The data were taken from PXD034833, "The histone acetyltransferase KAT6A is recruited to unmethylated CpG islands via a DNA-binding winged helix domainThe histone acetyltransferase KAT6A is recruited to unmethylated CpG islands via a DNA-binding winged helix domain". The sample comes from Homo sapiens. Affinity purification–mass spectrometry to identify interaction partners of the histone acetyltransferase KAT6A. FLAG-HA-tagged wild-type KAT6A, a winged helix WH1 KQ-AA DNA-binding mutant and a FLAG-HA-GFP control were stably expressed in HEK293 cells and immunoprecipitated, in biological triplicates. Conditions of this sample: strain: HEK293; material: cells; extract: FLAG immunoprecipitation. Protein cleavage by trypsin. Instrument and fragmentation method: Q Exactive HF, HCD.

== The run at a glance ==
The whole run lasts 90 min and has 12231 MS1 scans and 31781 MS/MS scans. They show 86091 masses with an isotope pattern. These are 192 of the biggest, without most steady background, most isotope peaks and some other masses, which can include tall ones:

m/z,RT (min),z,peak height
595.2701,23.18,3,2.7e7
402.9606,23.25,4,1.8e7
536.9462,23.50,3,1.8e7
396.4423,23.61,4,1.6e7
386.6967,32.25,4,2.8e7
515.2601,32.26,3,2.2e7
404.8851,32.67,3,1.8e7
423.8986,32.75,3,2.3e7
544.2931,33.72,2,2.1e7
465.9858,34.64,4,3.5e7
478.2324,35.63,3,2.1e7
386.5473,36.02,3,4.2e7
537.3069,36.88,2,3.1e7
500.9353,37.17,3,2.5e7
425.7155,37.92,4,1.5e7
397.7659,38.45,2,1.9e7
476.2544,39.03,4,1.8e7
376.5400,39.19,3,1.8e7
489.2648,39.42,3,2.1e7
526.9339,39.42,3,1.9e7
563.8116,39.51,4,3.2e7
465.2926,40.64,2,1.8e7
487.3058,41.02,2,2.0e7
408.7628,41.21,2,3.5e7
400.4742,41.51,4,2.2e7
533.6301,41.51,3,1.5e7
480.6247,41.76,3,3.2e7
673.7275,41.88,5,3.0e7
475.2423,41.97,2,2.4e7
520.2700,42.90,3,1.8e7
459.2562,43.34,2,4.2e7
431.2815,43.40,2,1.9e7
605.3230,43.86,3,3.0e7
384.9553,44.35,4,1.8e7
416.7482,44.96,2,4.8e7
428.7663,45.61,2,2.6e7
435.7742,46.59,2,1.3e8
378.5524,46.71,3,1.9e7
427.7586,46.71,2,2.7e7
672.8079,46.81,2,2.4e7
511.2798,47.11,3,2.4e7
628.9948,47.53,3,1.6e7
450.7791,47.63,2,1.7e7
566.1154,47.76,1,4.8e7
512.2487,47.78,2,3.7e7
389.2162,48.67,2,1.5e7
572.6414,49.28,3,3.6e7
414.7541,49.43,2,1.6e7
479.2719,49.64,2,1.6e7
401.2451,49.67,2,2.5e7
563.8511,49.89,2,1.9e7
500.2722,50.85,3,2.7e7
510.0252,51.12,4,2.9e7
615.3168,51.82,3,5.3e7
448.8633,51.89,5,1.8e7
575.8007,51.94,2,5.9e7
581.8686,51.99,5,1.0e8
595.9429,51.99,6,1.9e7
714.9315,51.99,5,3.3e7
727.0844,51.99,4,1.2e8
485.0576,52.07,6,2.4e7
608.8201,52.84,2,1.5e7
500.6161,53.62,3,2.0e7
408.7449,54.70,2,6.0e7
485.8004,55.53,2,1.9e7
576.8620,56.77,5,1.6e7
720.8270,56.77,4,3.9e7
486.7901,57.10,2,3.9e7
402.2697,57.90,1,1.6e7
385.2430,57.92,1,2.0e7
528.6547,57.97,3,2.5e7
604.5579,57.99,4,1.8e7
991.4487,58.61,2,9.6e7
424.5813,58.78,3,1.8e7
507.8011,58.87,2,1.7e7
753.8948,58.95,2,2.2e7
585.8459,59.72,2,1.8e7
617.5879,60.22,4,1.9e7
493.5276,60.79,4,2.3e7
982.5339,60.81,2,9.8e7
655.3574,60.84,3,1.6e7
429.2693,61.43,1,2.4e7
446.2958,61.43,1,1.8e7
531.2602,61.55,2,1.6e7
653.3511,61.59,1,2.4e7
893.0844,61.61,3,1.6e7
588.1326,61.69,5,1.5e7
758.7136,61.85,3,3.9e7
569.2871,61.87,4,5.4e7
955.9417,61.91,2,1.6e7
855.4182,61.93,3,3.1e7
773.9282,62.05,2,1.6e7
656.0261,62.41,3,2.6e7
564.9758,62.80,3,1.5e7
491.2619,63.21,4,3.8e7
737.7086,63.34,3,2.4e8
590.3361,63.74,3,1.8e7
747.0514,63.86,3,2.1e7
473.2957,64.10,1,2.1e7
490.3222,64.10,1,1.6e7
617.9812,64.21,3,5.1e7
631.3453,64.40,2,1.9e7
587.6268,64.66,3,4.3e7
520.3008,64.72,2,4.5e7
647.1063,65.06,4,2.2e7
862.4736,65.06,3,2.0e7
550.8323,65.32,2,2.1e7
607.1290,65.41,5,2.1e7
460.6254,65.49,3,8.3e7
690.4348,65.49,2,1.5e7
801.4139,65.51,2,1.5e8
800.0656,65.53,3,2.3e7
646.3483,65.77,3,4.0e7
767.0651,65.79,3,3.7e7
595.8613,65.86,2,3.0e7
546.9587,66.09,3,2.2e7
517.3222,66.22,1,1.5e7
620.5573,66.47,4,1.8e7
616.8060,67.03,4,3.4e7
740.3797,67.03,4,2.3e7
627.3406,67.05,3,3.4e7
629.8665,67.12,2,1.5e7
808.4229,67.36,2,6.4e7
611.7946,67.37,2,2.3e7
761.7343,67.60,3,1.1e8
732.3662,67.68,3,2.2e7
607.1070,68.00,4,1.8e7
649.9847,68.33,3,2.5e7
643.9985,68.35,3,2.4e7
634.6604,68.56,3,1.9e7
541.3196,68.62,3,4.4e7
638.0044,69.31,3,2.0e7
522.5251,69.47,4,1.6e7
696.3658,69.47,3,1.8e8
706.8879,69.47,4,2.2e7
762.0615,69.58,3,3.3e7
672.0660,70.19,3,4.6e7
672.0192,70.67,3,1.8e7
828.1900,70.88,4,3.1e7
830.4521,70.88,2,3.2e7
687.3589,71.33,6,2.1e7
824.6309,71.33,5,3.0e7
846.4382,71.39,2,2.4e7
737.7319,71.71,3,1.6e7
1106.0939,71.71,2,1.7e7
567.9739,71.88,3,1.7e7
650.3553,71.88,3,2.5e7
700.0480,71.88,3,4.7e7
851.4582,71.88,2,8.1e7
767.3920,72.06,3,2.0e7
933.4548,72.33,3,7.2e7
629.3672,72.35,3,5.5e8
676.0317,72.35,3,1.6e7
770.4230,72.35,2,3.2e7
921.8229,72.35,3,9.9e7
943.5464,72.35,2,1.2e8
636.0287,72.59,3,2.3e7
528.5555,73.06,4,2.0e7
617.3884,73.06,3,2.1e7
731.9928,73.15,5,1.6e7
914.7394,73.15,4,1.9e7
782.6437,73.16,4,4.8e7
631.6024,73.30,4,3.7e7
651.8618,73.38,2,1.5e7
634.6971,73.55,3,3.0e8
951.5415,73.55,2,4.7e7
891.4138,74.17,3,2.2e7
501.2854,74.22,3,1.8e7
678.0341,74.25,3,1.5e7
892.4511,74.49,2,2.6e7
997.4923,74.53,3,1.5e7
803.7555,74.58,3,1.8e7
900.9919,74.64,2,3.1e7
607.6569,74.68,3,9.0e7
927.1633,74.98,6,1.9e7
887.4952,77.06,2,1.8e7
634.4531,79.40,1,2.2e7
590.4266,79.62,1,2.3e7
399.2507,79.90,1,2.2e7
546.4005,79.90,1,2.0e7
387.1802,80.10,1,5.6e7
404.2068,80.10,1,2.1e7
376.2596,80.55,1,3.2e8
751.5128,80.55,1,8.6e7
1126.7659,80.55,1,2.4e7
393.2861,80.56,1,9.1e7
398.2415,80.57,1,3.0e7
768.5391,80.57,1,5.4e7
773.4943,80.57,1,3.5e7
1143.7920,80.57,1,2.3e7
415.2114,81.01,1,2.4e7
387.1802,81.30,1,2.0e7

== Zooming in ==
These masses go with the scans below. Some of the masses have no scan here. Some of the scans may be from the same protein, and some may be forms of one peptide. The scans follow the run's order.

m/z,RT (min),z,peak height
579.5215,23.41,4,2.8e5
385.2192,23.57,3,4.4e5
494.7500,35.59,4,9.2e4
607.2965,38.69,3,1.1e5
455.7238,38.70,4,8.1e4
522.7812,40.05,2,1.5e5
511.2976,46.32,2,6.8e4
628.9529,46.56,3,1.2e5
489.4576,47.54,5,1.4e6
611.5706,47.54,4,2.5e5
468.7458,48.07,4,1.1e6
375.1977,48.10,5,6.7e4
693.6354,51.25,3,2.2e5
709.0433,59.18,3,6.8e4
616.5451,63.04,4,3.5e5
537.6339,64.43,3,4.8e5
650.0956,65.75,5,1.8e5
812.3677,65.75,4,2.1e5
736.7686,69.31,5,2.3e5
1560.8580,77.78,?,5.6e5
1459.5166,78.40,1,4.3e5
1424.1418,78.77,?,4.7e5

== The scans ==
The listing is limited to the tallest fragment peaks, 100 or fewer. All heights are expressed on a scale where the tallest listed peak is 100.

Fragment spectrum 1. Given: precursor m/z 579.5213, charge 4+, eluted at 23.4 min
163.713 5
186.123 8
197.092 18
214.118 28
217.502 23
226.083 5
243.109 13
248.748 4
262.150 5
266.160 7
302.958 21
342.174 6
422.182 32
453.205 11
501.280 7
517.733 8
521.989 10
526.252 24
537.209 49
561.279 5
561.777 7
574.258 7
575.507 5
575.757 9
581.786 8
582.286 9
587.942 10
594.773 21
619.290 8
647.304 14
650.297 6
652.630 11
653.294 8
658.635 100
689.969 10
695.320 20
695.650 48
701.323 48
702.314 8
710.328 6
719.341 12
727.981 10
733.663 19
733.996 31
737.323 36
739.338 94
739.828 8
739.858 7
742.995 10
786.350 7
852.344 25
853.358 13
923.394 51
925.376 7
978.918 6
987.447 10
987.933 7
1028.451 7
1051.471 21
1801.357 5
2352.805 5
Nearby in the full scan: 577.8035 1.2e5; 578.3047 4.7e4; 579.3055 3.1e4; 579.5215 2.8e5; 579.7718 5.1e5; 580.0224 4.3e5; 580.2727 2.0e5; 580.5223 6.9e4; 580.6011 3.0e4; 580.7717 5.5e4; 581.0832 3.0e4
Interpreted peaks:
186.123  a2
197.092  b2-NH3
214.118  b2
243.109  int(NQ)
262.150  y2
266.160  int(KH)
342.174  b3
422.182  y3
517.733  y9-NH3(2+)
526.252  y9(2+)
537.209  y4
587.942  y14(3+)
594.773  y10(2+)
650.297  y5
658.635  y16(3+)
701.323  y17(3+)
737.323  y6
739.338  y18(3+)
786.350  int(PDREC[+57.0215]K)
852.344  y7
923.394  y8
987.447  y16(2+)
1051.471  y9
Sequence: VNQPDREC[+57.0215]KHKADSLDC[+57.0215]SR
ID confidence: very high
Source protein: Ribosome biogenesis protein BMS1 homolog (BMS1, Q14692)

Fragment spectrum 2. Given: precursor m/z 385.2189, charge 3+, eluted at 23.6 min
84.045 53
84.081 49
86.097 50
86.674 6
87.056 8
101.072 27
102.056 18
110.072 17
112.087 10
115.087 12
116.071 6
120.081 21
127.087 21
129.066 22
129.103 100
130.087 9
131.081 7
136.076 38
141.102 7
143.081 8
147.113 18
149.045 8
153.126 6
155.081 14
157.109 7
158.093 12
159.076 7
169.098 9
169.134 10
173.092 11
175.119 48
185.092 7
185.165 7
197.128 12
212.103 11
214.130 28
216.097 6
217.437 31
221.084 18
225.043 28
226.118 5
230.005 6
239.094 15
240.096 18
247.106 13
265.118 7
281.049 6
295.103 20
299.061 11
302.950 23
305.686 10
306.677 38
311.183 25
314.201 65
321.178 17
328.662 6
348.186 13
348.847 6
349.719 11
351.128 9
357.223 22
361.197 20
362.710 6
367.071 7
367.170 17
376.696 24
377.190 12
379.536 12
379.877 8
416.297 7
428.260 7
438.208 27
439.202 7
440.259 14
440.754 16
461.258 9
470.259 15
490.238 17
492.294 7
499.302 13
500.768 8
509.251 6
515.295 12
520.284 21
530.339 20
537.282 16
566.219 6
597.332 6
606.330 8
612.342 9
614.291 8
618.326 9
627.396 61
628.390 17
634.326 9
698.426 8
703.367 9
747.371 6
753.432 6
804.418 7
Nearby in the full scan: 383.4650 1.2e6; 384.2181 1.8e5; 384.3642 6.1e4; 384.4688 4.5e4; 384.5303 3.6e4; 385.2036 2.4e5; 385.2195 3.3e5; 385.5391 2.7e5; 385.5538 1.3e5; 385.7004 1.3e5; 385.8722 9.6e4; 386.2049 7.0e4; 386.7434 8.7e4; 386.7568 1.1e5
Interpreted peaks:
84.045  immonium Q-NH3
84.081  immonium K-NH3
86.097  immonium L/I
87.056  immonium N
101.072  a1
112.087  immonium R-NH3
129.103  y1-H2O
130.087  y1-NH3
147.113  y1
240.096  b2-NH3
305.686  y5-NH3(2+)
314.201  y5(2+)
349.719  y6(2+)
367.170  b3-H2O
416.297  y3
438.208  b4-H2O
440.754  y8-NH3(2+)
509.251  b5-H2O
530.339  y4
627.396  y5
698.426  y6
Sequence: QQQAAPNLRK
ID confidence: very high
Source protein: Ribosome biogenesis protein BMS1 homolog (BMS1, Q14692)

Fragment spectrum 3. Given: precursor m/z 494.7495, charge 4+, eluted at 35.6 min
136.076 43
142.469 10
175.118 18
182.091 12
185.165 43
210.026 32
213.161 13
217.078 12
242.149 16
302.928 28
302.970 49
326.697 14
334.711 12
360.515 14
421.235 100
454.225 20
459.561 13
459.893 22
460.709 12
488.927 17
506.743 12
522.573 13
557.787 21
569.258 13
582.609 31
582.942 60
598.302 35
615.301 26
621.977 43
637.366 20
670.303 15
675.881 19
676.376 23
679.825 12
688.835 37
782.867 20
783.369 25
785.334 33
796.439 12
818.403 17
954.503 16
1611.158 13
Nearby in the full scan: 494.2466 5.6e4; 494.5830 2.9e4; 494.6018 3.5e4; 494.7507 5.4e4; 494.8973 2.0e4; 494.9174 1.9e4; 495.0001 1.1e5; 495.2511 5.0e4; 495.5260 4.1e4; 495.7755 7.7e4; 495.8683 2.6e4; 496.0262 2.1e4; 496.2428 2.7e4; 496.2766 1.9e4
Interpreted peaks:
175.118  y1
185.165  a2
213.161  b2
459.561  y11(3+)
459.893  y11(3+) M+1
557.787  y9(2+)
615.301  y10(2+)
679.825  y11-H2O(2+)
688.835  y11(2+)
782.867  y13(2+)
783.369  y13(2+) M+1
Sequence: VIQAGMFDQKSSSHERR
ID confidence: high
Source protein: SWI/SNF-related matrix-associated actin-dependent regulator of chromatin subfamily A member 4 (SMARCA4, P51532) (or a close relative)

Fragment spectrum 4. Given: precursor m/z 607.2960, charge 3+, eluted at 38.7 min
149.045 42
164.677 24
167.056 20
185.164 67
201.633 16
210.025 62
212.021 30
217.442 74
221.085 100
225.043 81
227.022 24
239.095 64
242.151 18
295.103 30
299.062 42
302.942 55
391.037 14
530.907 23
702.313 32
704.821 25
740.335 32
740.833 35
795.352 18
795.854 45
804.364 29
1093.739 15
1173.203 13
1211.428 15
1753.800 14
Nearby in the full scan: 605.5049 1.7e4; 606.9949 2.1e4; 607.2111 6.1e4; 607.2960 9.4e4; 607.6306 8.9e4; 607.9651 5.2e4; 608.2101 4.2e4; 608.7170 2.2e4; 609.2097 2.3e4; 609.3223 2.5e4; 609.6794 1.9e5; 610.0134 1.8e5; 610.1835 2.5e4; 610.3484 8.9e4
Interpreted peaks:
185.164  a2
702.313  y6
704.821  y12(2+)
740.335  y13(2+)
740.833  y13(2+) M+1
795.352  y14-H2O(2+)
795.854  y14-NH3(2+)
804.364  y14(2+)
Sequence: VIQAGMFDQKSSSHER
ID confidence: high
Source protein: SWI/SNF-related matrix-associated actin-dependent regulator of chromatin subfamily A member 4 (SMARCA4, P51532) (or a close relative)

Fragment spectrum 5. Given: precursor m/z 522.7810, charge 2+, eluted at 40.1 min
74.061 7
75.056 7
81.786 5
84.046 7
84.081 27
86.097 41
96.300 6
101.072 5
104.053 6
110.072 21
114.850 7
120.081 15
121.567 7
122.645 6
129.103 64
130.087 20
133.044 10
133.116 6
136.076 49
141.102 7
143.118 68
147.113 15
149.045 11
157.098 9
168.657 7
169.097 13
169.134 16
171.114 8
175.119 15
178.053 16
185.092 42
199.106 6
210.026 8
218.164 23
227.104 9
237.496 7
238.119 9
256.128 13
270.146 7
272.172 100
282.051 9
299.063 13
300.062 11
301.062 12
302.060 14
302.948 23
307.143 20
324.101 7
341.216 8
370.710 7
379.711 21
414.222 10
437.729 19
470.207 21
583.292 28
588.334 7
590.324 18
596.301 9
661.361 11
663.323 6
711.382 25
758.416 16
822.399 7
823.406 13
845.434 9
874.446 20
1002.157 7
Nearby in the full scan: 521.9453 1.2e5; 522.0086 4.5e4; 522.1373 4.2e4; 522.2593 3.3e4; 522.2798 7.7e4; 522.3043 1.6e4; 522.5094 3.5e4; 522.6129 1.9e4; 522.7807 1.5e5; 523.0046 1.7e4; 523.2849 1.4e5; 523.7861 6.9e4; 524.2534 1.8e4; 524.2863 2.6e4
Interpreted peaks:
84.081  immonium K-NH3
86.097  immonium L/I
129.103  y1-H2O
130.087  y1-NH3
133.044  immonium C(cam)
136.076  immonium Y
143.118  a2
147.113  y1
171.114  b2
307.143  y2
437.729  y6(2+)
470.207  y3
583.292  y4
711.382  y5
874.446  y6
Sequence: GIYKLYC[+57.0215]K
ID confidence: very high
Source protein: PHD finger protein 6 (PHF6, Q8IWS0)

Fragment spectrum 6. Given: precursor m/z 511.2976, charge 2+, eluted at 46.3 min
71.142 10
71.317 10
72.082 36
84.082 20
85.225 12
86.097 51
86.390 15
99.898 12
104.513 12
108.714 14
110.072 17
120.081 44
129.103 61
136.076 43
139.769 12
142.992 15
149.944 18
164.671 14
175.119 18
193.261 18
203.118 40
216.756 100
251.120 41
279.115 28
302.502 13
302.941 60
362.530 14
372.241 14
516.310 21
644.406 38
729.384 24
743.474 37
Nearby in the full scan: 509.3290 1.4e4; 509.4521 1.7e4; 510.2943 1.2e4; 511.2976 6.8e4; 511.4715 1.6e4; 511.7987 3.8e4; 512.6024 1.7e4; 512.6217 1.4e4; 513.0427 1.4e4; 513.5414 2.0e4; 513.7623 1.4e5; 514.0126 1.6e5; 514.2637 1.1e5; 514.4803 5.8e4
Interpreted peaks:
72.082  immonium V
84.082  immonium K-NH3
86.097  immonium L/I
120.081  immonium F
175.119  y1
251.120  a2
279.115  b2
372.241  y6(2+)
516.310  y4
644.406  y5
743.474  y6
Sequence: FMVKEIVR
ID confidence: very high
Source protein: 45 kDa calcium-binding protein (SDF4, Q9BRK5)

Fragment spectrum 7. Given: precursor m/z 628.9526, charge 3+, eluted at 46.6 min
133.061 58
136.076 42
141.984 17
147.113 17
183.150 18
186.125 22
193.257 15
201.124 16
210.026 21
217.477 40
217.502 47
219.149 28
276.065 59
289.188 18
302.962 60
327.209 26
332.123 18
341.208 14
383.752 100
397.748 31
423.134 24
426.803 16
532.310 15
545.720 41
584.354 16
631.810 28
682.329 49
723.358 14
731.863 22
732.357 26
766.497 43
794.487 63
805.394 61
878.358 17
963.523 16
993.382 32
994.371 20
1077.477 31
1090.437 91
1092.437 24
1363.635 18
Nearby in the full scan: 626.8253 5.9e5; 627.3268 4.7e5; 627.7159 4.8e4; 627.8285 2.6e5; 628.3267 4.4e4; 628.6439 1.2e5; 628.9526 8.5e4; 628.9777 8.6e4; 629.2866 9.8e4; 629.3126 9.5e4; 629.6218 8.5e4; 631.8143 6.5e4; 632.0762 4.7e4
Interpreted peaks:
147.113  y1
201.124  y2-NH3
276.065  b2
289.188  y3
423.134  b3
532.310  y5
631.810  y11(2+)
682.329  y12(2+)
723.358  y13-NH3(2+)
731.863  y13(2+)
805.394  y14(2+)
1077.477  y9
1363.635  y12
Sequence: DC[+57.0215]FVTGKWEDDKDAAK
ID confidence: very high
Source protein: Ribosome biogenesis protein BMS1 homolog (BMS1, Q14692)
Probably mixed in: RKELGPLPDDDDMASPK/3 at m/z 628.64, with b5 584.354, b7 794.487, y8 878.358, y9 993.382, y10 1090.437

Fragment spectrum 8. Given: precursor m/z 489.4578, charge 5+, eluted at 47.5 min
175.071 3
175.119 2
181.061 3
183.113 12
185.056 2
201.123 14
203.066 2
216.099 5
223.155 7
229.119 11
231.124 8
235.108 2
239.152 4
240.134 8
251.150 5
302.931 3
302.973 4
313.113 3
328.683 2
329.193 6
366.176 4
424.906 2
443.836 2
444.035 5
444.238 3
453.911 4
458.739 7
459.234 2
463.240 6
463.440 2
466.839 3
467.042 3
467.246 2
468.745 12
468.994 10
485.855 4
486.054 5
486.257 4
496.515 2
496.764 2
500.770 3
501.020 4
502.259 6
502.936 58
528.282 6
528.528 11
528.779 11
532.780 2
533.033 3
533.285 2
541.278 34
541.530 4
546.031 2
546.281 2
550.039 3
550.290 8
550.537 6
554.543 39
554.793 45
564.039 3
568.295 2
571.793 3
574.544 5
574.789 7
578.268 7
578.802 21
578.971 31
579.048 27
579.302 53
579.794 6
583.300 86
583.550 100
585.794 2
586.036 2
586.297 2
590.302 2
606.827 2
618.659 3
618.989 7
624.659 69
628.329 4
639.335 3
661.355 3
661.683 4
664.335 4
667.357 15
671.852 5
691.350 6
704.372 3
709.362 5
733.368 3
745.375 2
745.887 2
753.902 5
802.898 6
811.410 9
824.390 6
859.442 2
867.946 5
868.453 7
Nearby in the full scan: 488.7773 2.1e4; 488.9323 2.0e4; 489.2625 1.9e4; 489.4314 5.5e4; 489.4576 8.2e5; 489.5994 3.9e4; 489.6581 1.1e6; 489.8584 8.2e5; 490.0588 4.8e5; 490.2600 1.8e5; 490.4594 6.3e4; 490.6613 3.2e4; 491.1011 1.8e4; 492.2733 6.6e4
Interpreted peaks:
175.119  y1
201.123  a2
229.119  b2
328.683  y7(2+)
329.193  y3
366.176  int(HID)
424.906  y12(3+)
443.836  y20(5+)
444.035  y20(5+) M+1
444.238  y20(5+) M+2
453.911  y13(3+)
458.739  y9(2+)
466.839  y21(5+)
467.042  y21(5+) M+1
467.246  y21(5+) M+2
485.855  prec-H2O(5+)
486.054  prec-NH3(5+)
486.257  prec-NH3(5+) M+1
502.259  y10(2+)
502.936  y14(3+)
541.278  y15(3+)
571.793  y11-NH3(2+)
578.971  y16(3+)
579.302  y16(3+) M+1
586.297  b10(2+)
624.659  y17(3+)
628.329  y12-NH3(2+)
639.335  y7-NH3
667.357  y18(3+)
671.852  y13-NH3(2+)
691.350  b6-H2O
709.362  b6
745.375  y14-NH3(2+)
753.902  y14(2+)
802.898  y15-NH3(2+)
811.410  y15(2+)
859.442  y16-NH3(2+)
867.946  y16(2+)
868.453  y16(2+) M+1
Sequence: LDSQKHIDFSLRSPYGGGRPGR
ID confidence: very high
Source protein: Small ribosomal subunit protein uS4 (RPS9, P46781)

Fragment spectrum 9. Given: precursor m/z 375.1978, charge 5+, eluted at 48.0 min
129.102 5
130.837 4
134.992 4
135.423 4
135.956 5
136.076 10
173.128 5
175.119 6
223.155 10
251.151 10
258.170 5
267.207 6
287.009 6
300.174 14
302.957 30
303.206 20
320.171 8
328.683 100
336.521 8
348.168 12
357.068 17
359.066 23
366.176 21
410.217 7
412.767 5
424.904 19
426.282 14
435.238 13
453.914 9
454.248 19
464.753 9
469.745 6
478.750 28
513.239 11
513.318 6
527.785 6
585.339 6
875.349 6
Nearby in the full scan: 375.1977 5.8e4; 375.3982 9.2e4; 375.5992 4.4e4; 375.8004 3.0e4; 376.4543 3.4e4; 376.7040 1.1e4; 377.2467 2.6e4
Compared with scan 8, this peptide measures about 571.30 Da lighter. Shared peaks include that scan's y1, y7(2+), y12(3+) and y13(3+).
Interpreted peaks:
136.076  immonium Y
175.119  y1
223.155  a2
251.151  b2
300.174  y6(2+)
320.171  y7-NH3(2+)
328.683  y7(2+)
348.168  b3-H2O
366.176  b3
410.217  y8(2+)
424.904  y12(3+)
435.238  b7(2+)
453.914  y13(3+)
469.745  b8-H2O(2+)
478.750  b8(2+)
513.239  b4
Sequence: HIDFSLRSPYGGGRPGR
ID confidence: very high
Source protein: Small ribosomal subunit protein uS4 (RPS9, P46781)

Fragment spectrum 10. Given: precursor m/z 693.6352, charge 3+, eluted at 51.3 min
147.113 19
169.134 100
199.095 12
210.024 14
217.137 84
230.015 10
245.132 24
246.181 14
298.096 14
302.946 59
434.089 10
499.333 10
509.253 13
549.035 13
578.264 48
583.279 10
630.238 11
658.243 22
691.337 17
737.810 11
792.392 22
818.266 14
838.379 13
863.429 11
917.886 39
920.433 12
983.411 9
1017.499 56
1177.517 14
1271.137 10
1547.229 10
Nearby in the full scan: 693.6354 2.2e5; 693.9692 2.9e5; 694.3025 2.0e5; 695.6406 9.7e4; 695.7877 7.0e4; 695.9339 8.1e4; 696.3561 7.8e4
Interpreted peaks:
147.113  y1
217.137  a2
245.132  b2
246.181  y2
298.096  int(C[+57.0215]H)
509.253  y10(2+)
578.264  y5
691.337  y6
737.810  y13(2+)
792.392  y7
863.429  y8
917.886  y16(2+)
920.433  y9
983.411  y17(2+)
1017.499  y10
1177.517  y11
Sequence: LMC[+57.0215]SLC[+57.0215]HC[+57.0215]PGATIGC[+57.0215]DVK
ID confidence: very high
Source protein: PHD finger protein 6 (PHF6, Q8IWS0)

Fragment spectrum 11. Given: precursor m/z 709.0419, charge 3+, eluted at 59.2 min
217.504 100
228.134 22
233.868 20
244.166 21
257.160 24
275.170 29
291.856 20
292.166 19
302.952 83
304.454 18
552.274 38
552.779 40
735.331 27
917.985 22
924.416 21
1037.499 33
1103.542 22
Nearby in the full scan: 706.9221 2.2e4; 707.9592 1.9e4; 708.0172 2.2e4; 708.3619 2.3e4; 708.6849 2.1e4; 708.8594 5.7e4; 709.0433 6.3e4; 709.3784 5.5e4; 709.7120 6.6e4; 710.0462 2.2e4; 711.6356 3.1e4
Interpreted peaks:
257.160  y2-H2O
275.170  y2
292.166  b2
924.416  y8
1037.499  y9
Sequence: YKLNVDQKVIQAGMFDQK
ID confidence: low
Source protein: SWI/SNF-related matrix-associated actin-dependent regulator of chromatin subfamily A member 4 (SMARCA4, P51532) (or a close relative), if the peptide is right

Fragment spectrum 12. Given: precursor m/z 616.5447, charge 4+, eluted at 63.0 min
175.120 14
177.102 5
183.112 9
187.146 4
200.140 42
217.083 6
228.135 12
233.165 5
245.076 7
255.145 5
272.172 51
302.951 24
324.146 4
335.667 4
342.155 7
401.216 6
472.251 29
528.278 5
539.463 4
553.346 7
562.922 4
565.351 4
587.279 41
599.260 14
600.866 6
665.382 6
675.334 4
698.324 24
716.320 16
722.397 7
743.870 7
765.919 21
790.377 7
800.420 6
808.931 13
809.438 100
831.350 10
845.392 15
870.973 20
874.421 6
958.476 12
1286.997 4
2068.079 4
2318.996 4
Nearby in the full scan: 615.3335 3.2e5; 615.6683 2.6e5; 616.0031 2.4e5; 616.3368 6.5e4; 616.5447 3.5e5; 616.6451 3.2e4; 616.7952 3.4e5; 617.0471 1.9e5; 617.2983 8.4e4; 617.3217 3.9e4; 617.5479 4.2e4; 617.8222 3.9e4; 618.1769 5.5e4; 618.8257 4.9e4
Interpreted peaks:
175.120  y1
177.102  a2
217.083  int(DE-CO)
228.135  int(LGG)
245.076  int(DE)
255.145  y2-NH3
272.172  y2
324.146  b3-H2O
342.155  b3
401.216  y3
472.251  y4
587.279  y5
599.260  b5
698.324  b6
716.320  y6
831.350  y7
845.392  b7
874.421  b16(2+)
958.476  b8
Sequence: GFHQEVFLGKDLGGFDEDAEPR
ID confidence: very high
Source protein: 45 kDa calcium-binding protein (SDF4, Q9BRK5)

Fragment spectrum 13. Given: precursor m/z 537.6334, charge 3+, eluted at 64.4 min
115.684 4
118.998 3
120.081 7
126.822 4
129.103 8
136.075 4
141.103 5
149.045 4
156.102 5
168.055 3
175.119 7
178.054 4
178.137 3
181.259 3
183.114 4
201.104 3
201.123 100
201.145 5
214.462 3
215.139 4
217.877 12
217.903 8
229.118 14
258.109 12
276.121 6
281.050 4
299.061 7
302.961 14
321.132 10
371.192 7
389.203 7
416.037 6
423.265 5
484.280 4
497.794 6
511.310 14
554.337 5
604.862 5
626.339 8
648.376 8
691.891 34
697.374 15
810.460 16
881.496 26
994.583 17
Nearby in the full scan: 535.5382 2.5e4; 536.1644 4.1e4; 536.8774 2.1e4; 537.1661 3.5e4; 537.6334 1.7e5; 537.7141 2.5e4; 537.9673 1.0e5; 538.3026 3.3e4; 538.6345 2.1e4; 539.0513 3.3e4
Interpreted peaks:
175.119  y1
201.123  a2
215.139  int(TL)
229.118  b2
258.109  int(SST-H2O)
276.121  int(SST)
371.192  int(ALAD)
389.203  int(ISST)
497.794  y9(2+)
511.310  y4
554.337  y10(2+)
604.862  y11(2+)
626.339  y5
648.376  y12(2+)
691.891  y13(2+)
697.374  y6
810.460  y7
881.496  y8
994.583  y9
Sequence: DISSTLIALADKHAR
ID confidence: very high
Source protein: a variant or close relative of Metastasis-associated protein MTA1 (MTA1, Q13330)

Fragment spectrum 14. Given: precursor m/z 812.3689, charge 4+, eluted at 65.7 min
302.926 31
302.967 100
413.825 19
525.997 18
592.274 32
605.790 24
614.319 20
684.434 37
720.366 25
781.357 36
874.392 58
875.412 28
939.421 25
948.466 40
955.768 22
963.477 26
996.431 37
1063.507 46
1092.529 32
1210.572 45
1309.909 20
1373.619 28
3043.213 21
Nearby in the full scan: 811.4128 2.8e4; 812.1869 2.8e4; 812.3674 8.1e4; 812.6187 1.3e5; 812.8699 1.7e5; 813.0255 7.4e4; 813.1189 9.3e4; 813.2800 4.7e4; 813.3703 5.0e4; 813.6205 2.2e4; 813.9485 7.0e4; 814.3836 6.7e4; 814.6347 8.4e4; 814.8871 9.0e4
Interpreted peaks:
592.274  y5
605.790  y10(2+)
720.366  y6
781.357  y13(2+)
874.392  y15(2+)
948.466  y8
996.431  y17(2+)
1063.507  y9
1092.529  b9
1210.572  y10
1373.619  y11
Sequence: KLKEMFDAEYDEGESTYFDDLKGEMQK
ID confidence: high
Source protein: Ribosome biogenesis protein BMS1 homolog (BMS1, Q14692)

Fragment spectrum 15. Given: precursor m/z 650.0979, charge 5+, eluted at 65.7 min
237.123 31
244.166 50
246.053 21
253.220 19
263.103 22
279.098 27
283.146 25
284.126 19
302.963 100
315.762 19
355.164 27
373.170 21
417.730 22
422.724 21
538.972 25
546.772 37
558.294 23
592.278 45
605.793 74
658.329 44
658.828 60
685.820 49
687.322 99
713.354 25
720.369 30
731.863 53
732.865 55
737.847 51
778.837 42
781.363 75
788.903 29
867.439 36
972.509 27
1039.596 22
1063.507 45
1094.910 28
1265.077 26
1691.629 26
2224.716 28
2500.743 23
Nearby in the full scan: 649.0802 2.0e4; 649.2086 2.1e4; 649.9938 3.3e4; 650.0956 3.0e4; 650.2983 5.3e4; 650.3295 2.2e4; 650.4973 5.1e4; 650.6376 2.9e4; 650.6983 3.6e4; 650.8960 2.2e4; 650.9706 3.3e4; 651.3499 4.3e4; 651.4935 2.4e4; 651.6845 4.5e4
The same neutral mass as scan 14, at another charge and at about the same time. Shared peaks include scan 14's y5, y6, y9, y10(2+) and y13(2+).
Interpreted peaks:
546.772  b9(2+)
592.278  y5
605.793  y10(2+)
685.820  b11(2+)
687.322  y11(2+)
720.369  y6
737.847  y12(2+)
781.363  y13(2+)
1063.507  y9
Sequence: KLKEMFDAEYDEGESTYFDDLKGEMQK
ID confidence: high
Source protein: Ribosome biogenesis protein BMS1 homolog (BMS1, Q14692)

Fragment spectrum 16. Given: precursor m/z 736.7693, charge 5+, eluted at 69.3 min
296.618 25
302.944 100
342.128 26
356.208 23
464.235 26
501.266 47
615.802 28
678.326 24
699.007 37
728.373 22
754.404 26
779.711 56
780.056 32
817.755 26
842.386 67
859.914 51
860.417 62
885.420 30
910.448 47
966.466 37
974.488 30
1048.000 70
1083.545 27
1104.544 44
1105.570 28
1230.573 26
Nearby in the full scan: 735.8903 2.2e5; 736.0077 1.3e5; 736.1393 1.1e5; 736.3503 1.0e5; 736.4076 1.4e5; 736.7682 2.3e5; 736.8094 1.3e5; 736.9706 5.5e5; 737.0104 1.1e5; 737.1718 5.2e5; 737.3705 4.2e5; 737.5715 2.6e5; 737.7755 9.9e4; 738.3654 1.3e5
Interpreted peaks:
342.128  int(PED)
501.266  b5
615.802  b12(2+)
699.007  y18(3+)
779.711  y20(3+)
842.386  b8
859.914  y15(2+)
860.417  y15(2+) M+1
910.448  y16(2+)
974.488  y17(2+)
1048.000  y18(2+)
1083.545  b11
1104.544  y19(2+)
Sequence: GKSEVPEDLAGFIELFQTPSHTKESMTNEKTTK
ID confidence: high
Source protein: Proliferation marker protein Ki-67 (MKI67, P46013)

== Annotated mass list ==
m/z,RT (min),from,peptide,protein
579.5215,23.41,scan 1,VNQPDREC[+57.0215]KHKADSLDC[+57.0215]SR,BMS1
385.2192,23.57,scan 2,QQQAAPNLRK,BMS1
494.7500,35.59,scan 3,VIQAGMFDQKSSSHERR,SMARCA4 (or a close relative)
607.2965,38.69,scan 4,VIQAGMFDQKSSSHER,SMARCA4 (or a close relative)
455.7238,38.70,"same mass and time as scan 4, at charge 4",VIQAGMFDQKSSSHER,SMARCA4 (or a close relative)
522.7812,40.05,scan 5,GIYKLYC[+57.0215]K,PHF6
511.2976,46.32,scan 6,FMVKEIVR,SDF4
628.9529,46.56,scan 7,DC[+57.0215]FVTGKWEDDKDAAK,BMS1
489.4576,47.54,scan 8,LDSQKHIDFSLRSPYGGGRPGR,RPS9
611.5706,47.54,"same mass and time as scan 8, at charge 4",LDSQKHIDFSLRSPYGGGRPGR,RPS9
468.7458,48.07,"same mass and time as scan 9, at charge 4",HIDFSLRSPYGGGRPGR,RPS9
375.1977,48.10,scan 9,HIDFSLRSPYGGGRPGR,RPS9
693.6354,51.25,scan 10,LMC[+57.0215]SLC[+57.0215]HC[+57.0215]PGATIGC[+57.0215]DVK,PHF6
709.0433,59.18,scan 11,YKLNVDQKVIQAGMFDQK (uncertain),"SMARCA4 (or a close relative), if the peptide is right"
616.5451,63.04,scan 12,GFHQEVFLGKDLGGFDEDAEPR,SDF4
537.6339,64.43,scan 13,DISSTLIALADKHAR,a variant or close relative of MTA1
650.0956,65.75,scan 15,KLKEMFDAEYDEGESTYFDDLKGEMQK,BMS1
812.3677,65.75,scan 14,KLKEMFDAEYDEGESTYFDDLKGEMQK,BMS1
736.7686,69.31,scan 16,GKSEVPEDLAGFIELFQTPSHTKESMTNEKTTK,MKI67
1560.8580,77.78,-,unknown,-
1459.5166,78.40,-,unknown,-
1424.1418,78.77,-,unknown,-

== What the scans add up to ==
- Scans 1, 2, 7, 14 and 15: 4 peptides of Ribosome biogenesis protein BMS1 homolog (BMS1, Q14692). These scans cover residues 682-691, 718-736, 756-771 and 831-857 of its 1282 residues.
- Scans 3 and 4: 2 peptides of SWI/SNF-related matrix-associated actin-dependent regulator of chromatin subfamily A member 4 (SMARCA4, P51532). These scans cover residues 1228-1244 of its 1647 residues. Each could also come from a close relative. Scan 11 may belong here too.
- Scans 5 and 10: 2 peptides of PHD finger protein 6 (PHF6, Q8IWS0). These scans cover residues 80-97 and 320-327 of its 365 residues.
- Scans 6 and 12: 2 peptides of 45 kDa calcium-binding protein (SDF4, Q9BRK5). These scans cover residues 76-97 and 236-243 of its 362 residues.
- Scans 8 and 9: 2 peptides of Small ribosomal subunit protein uS4 (RPS9, P46781). These scans cover residues 151-172 of its 194 residues.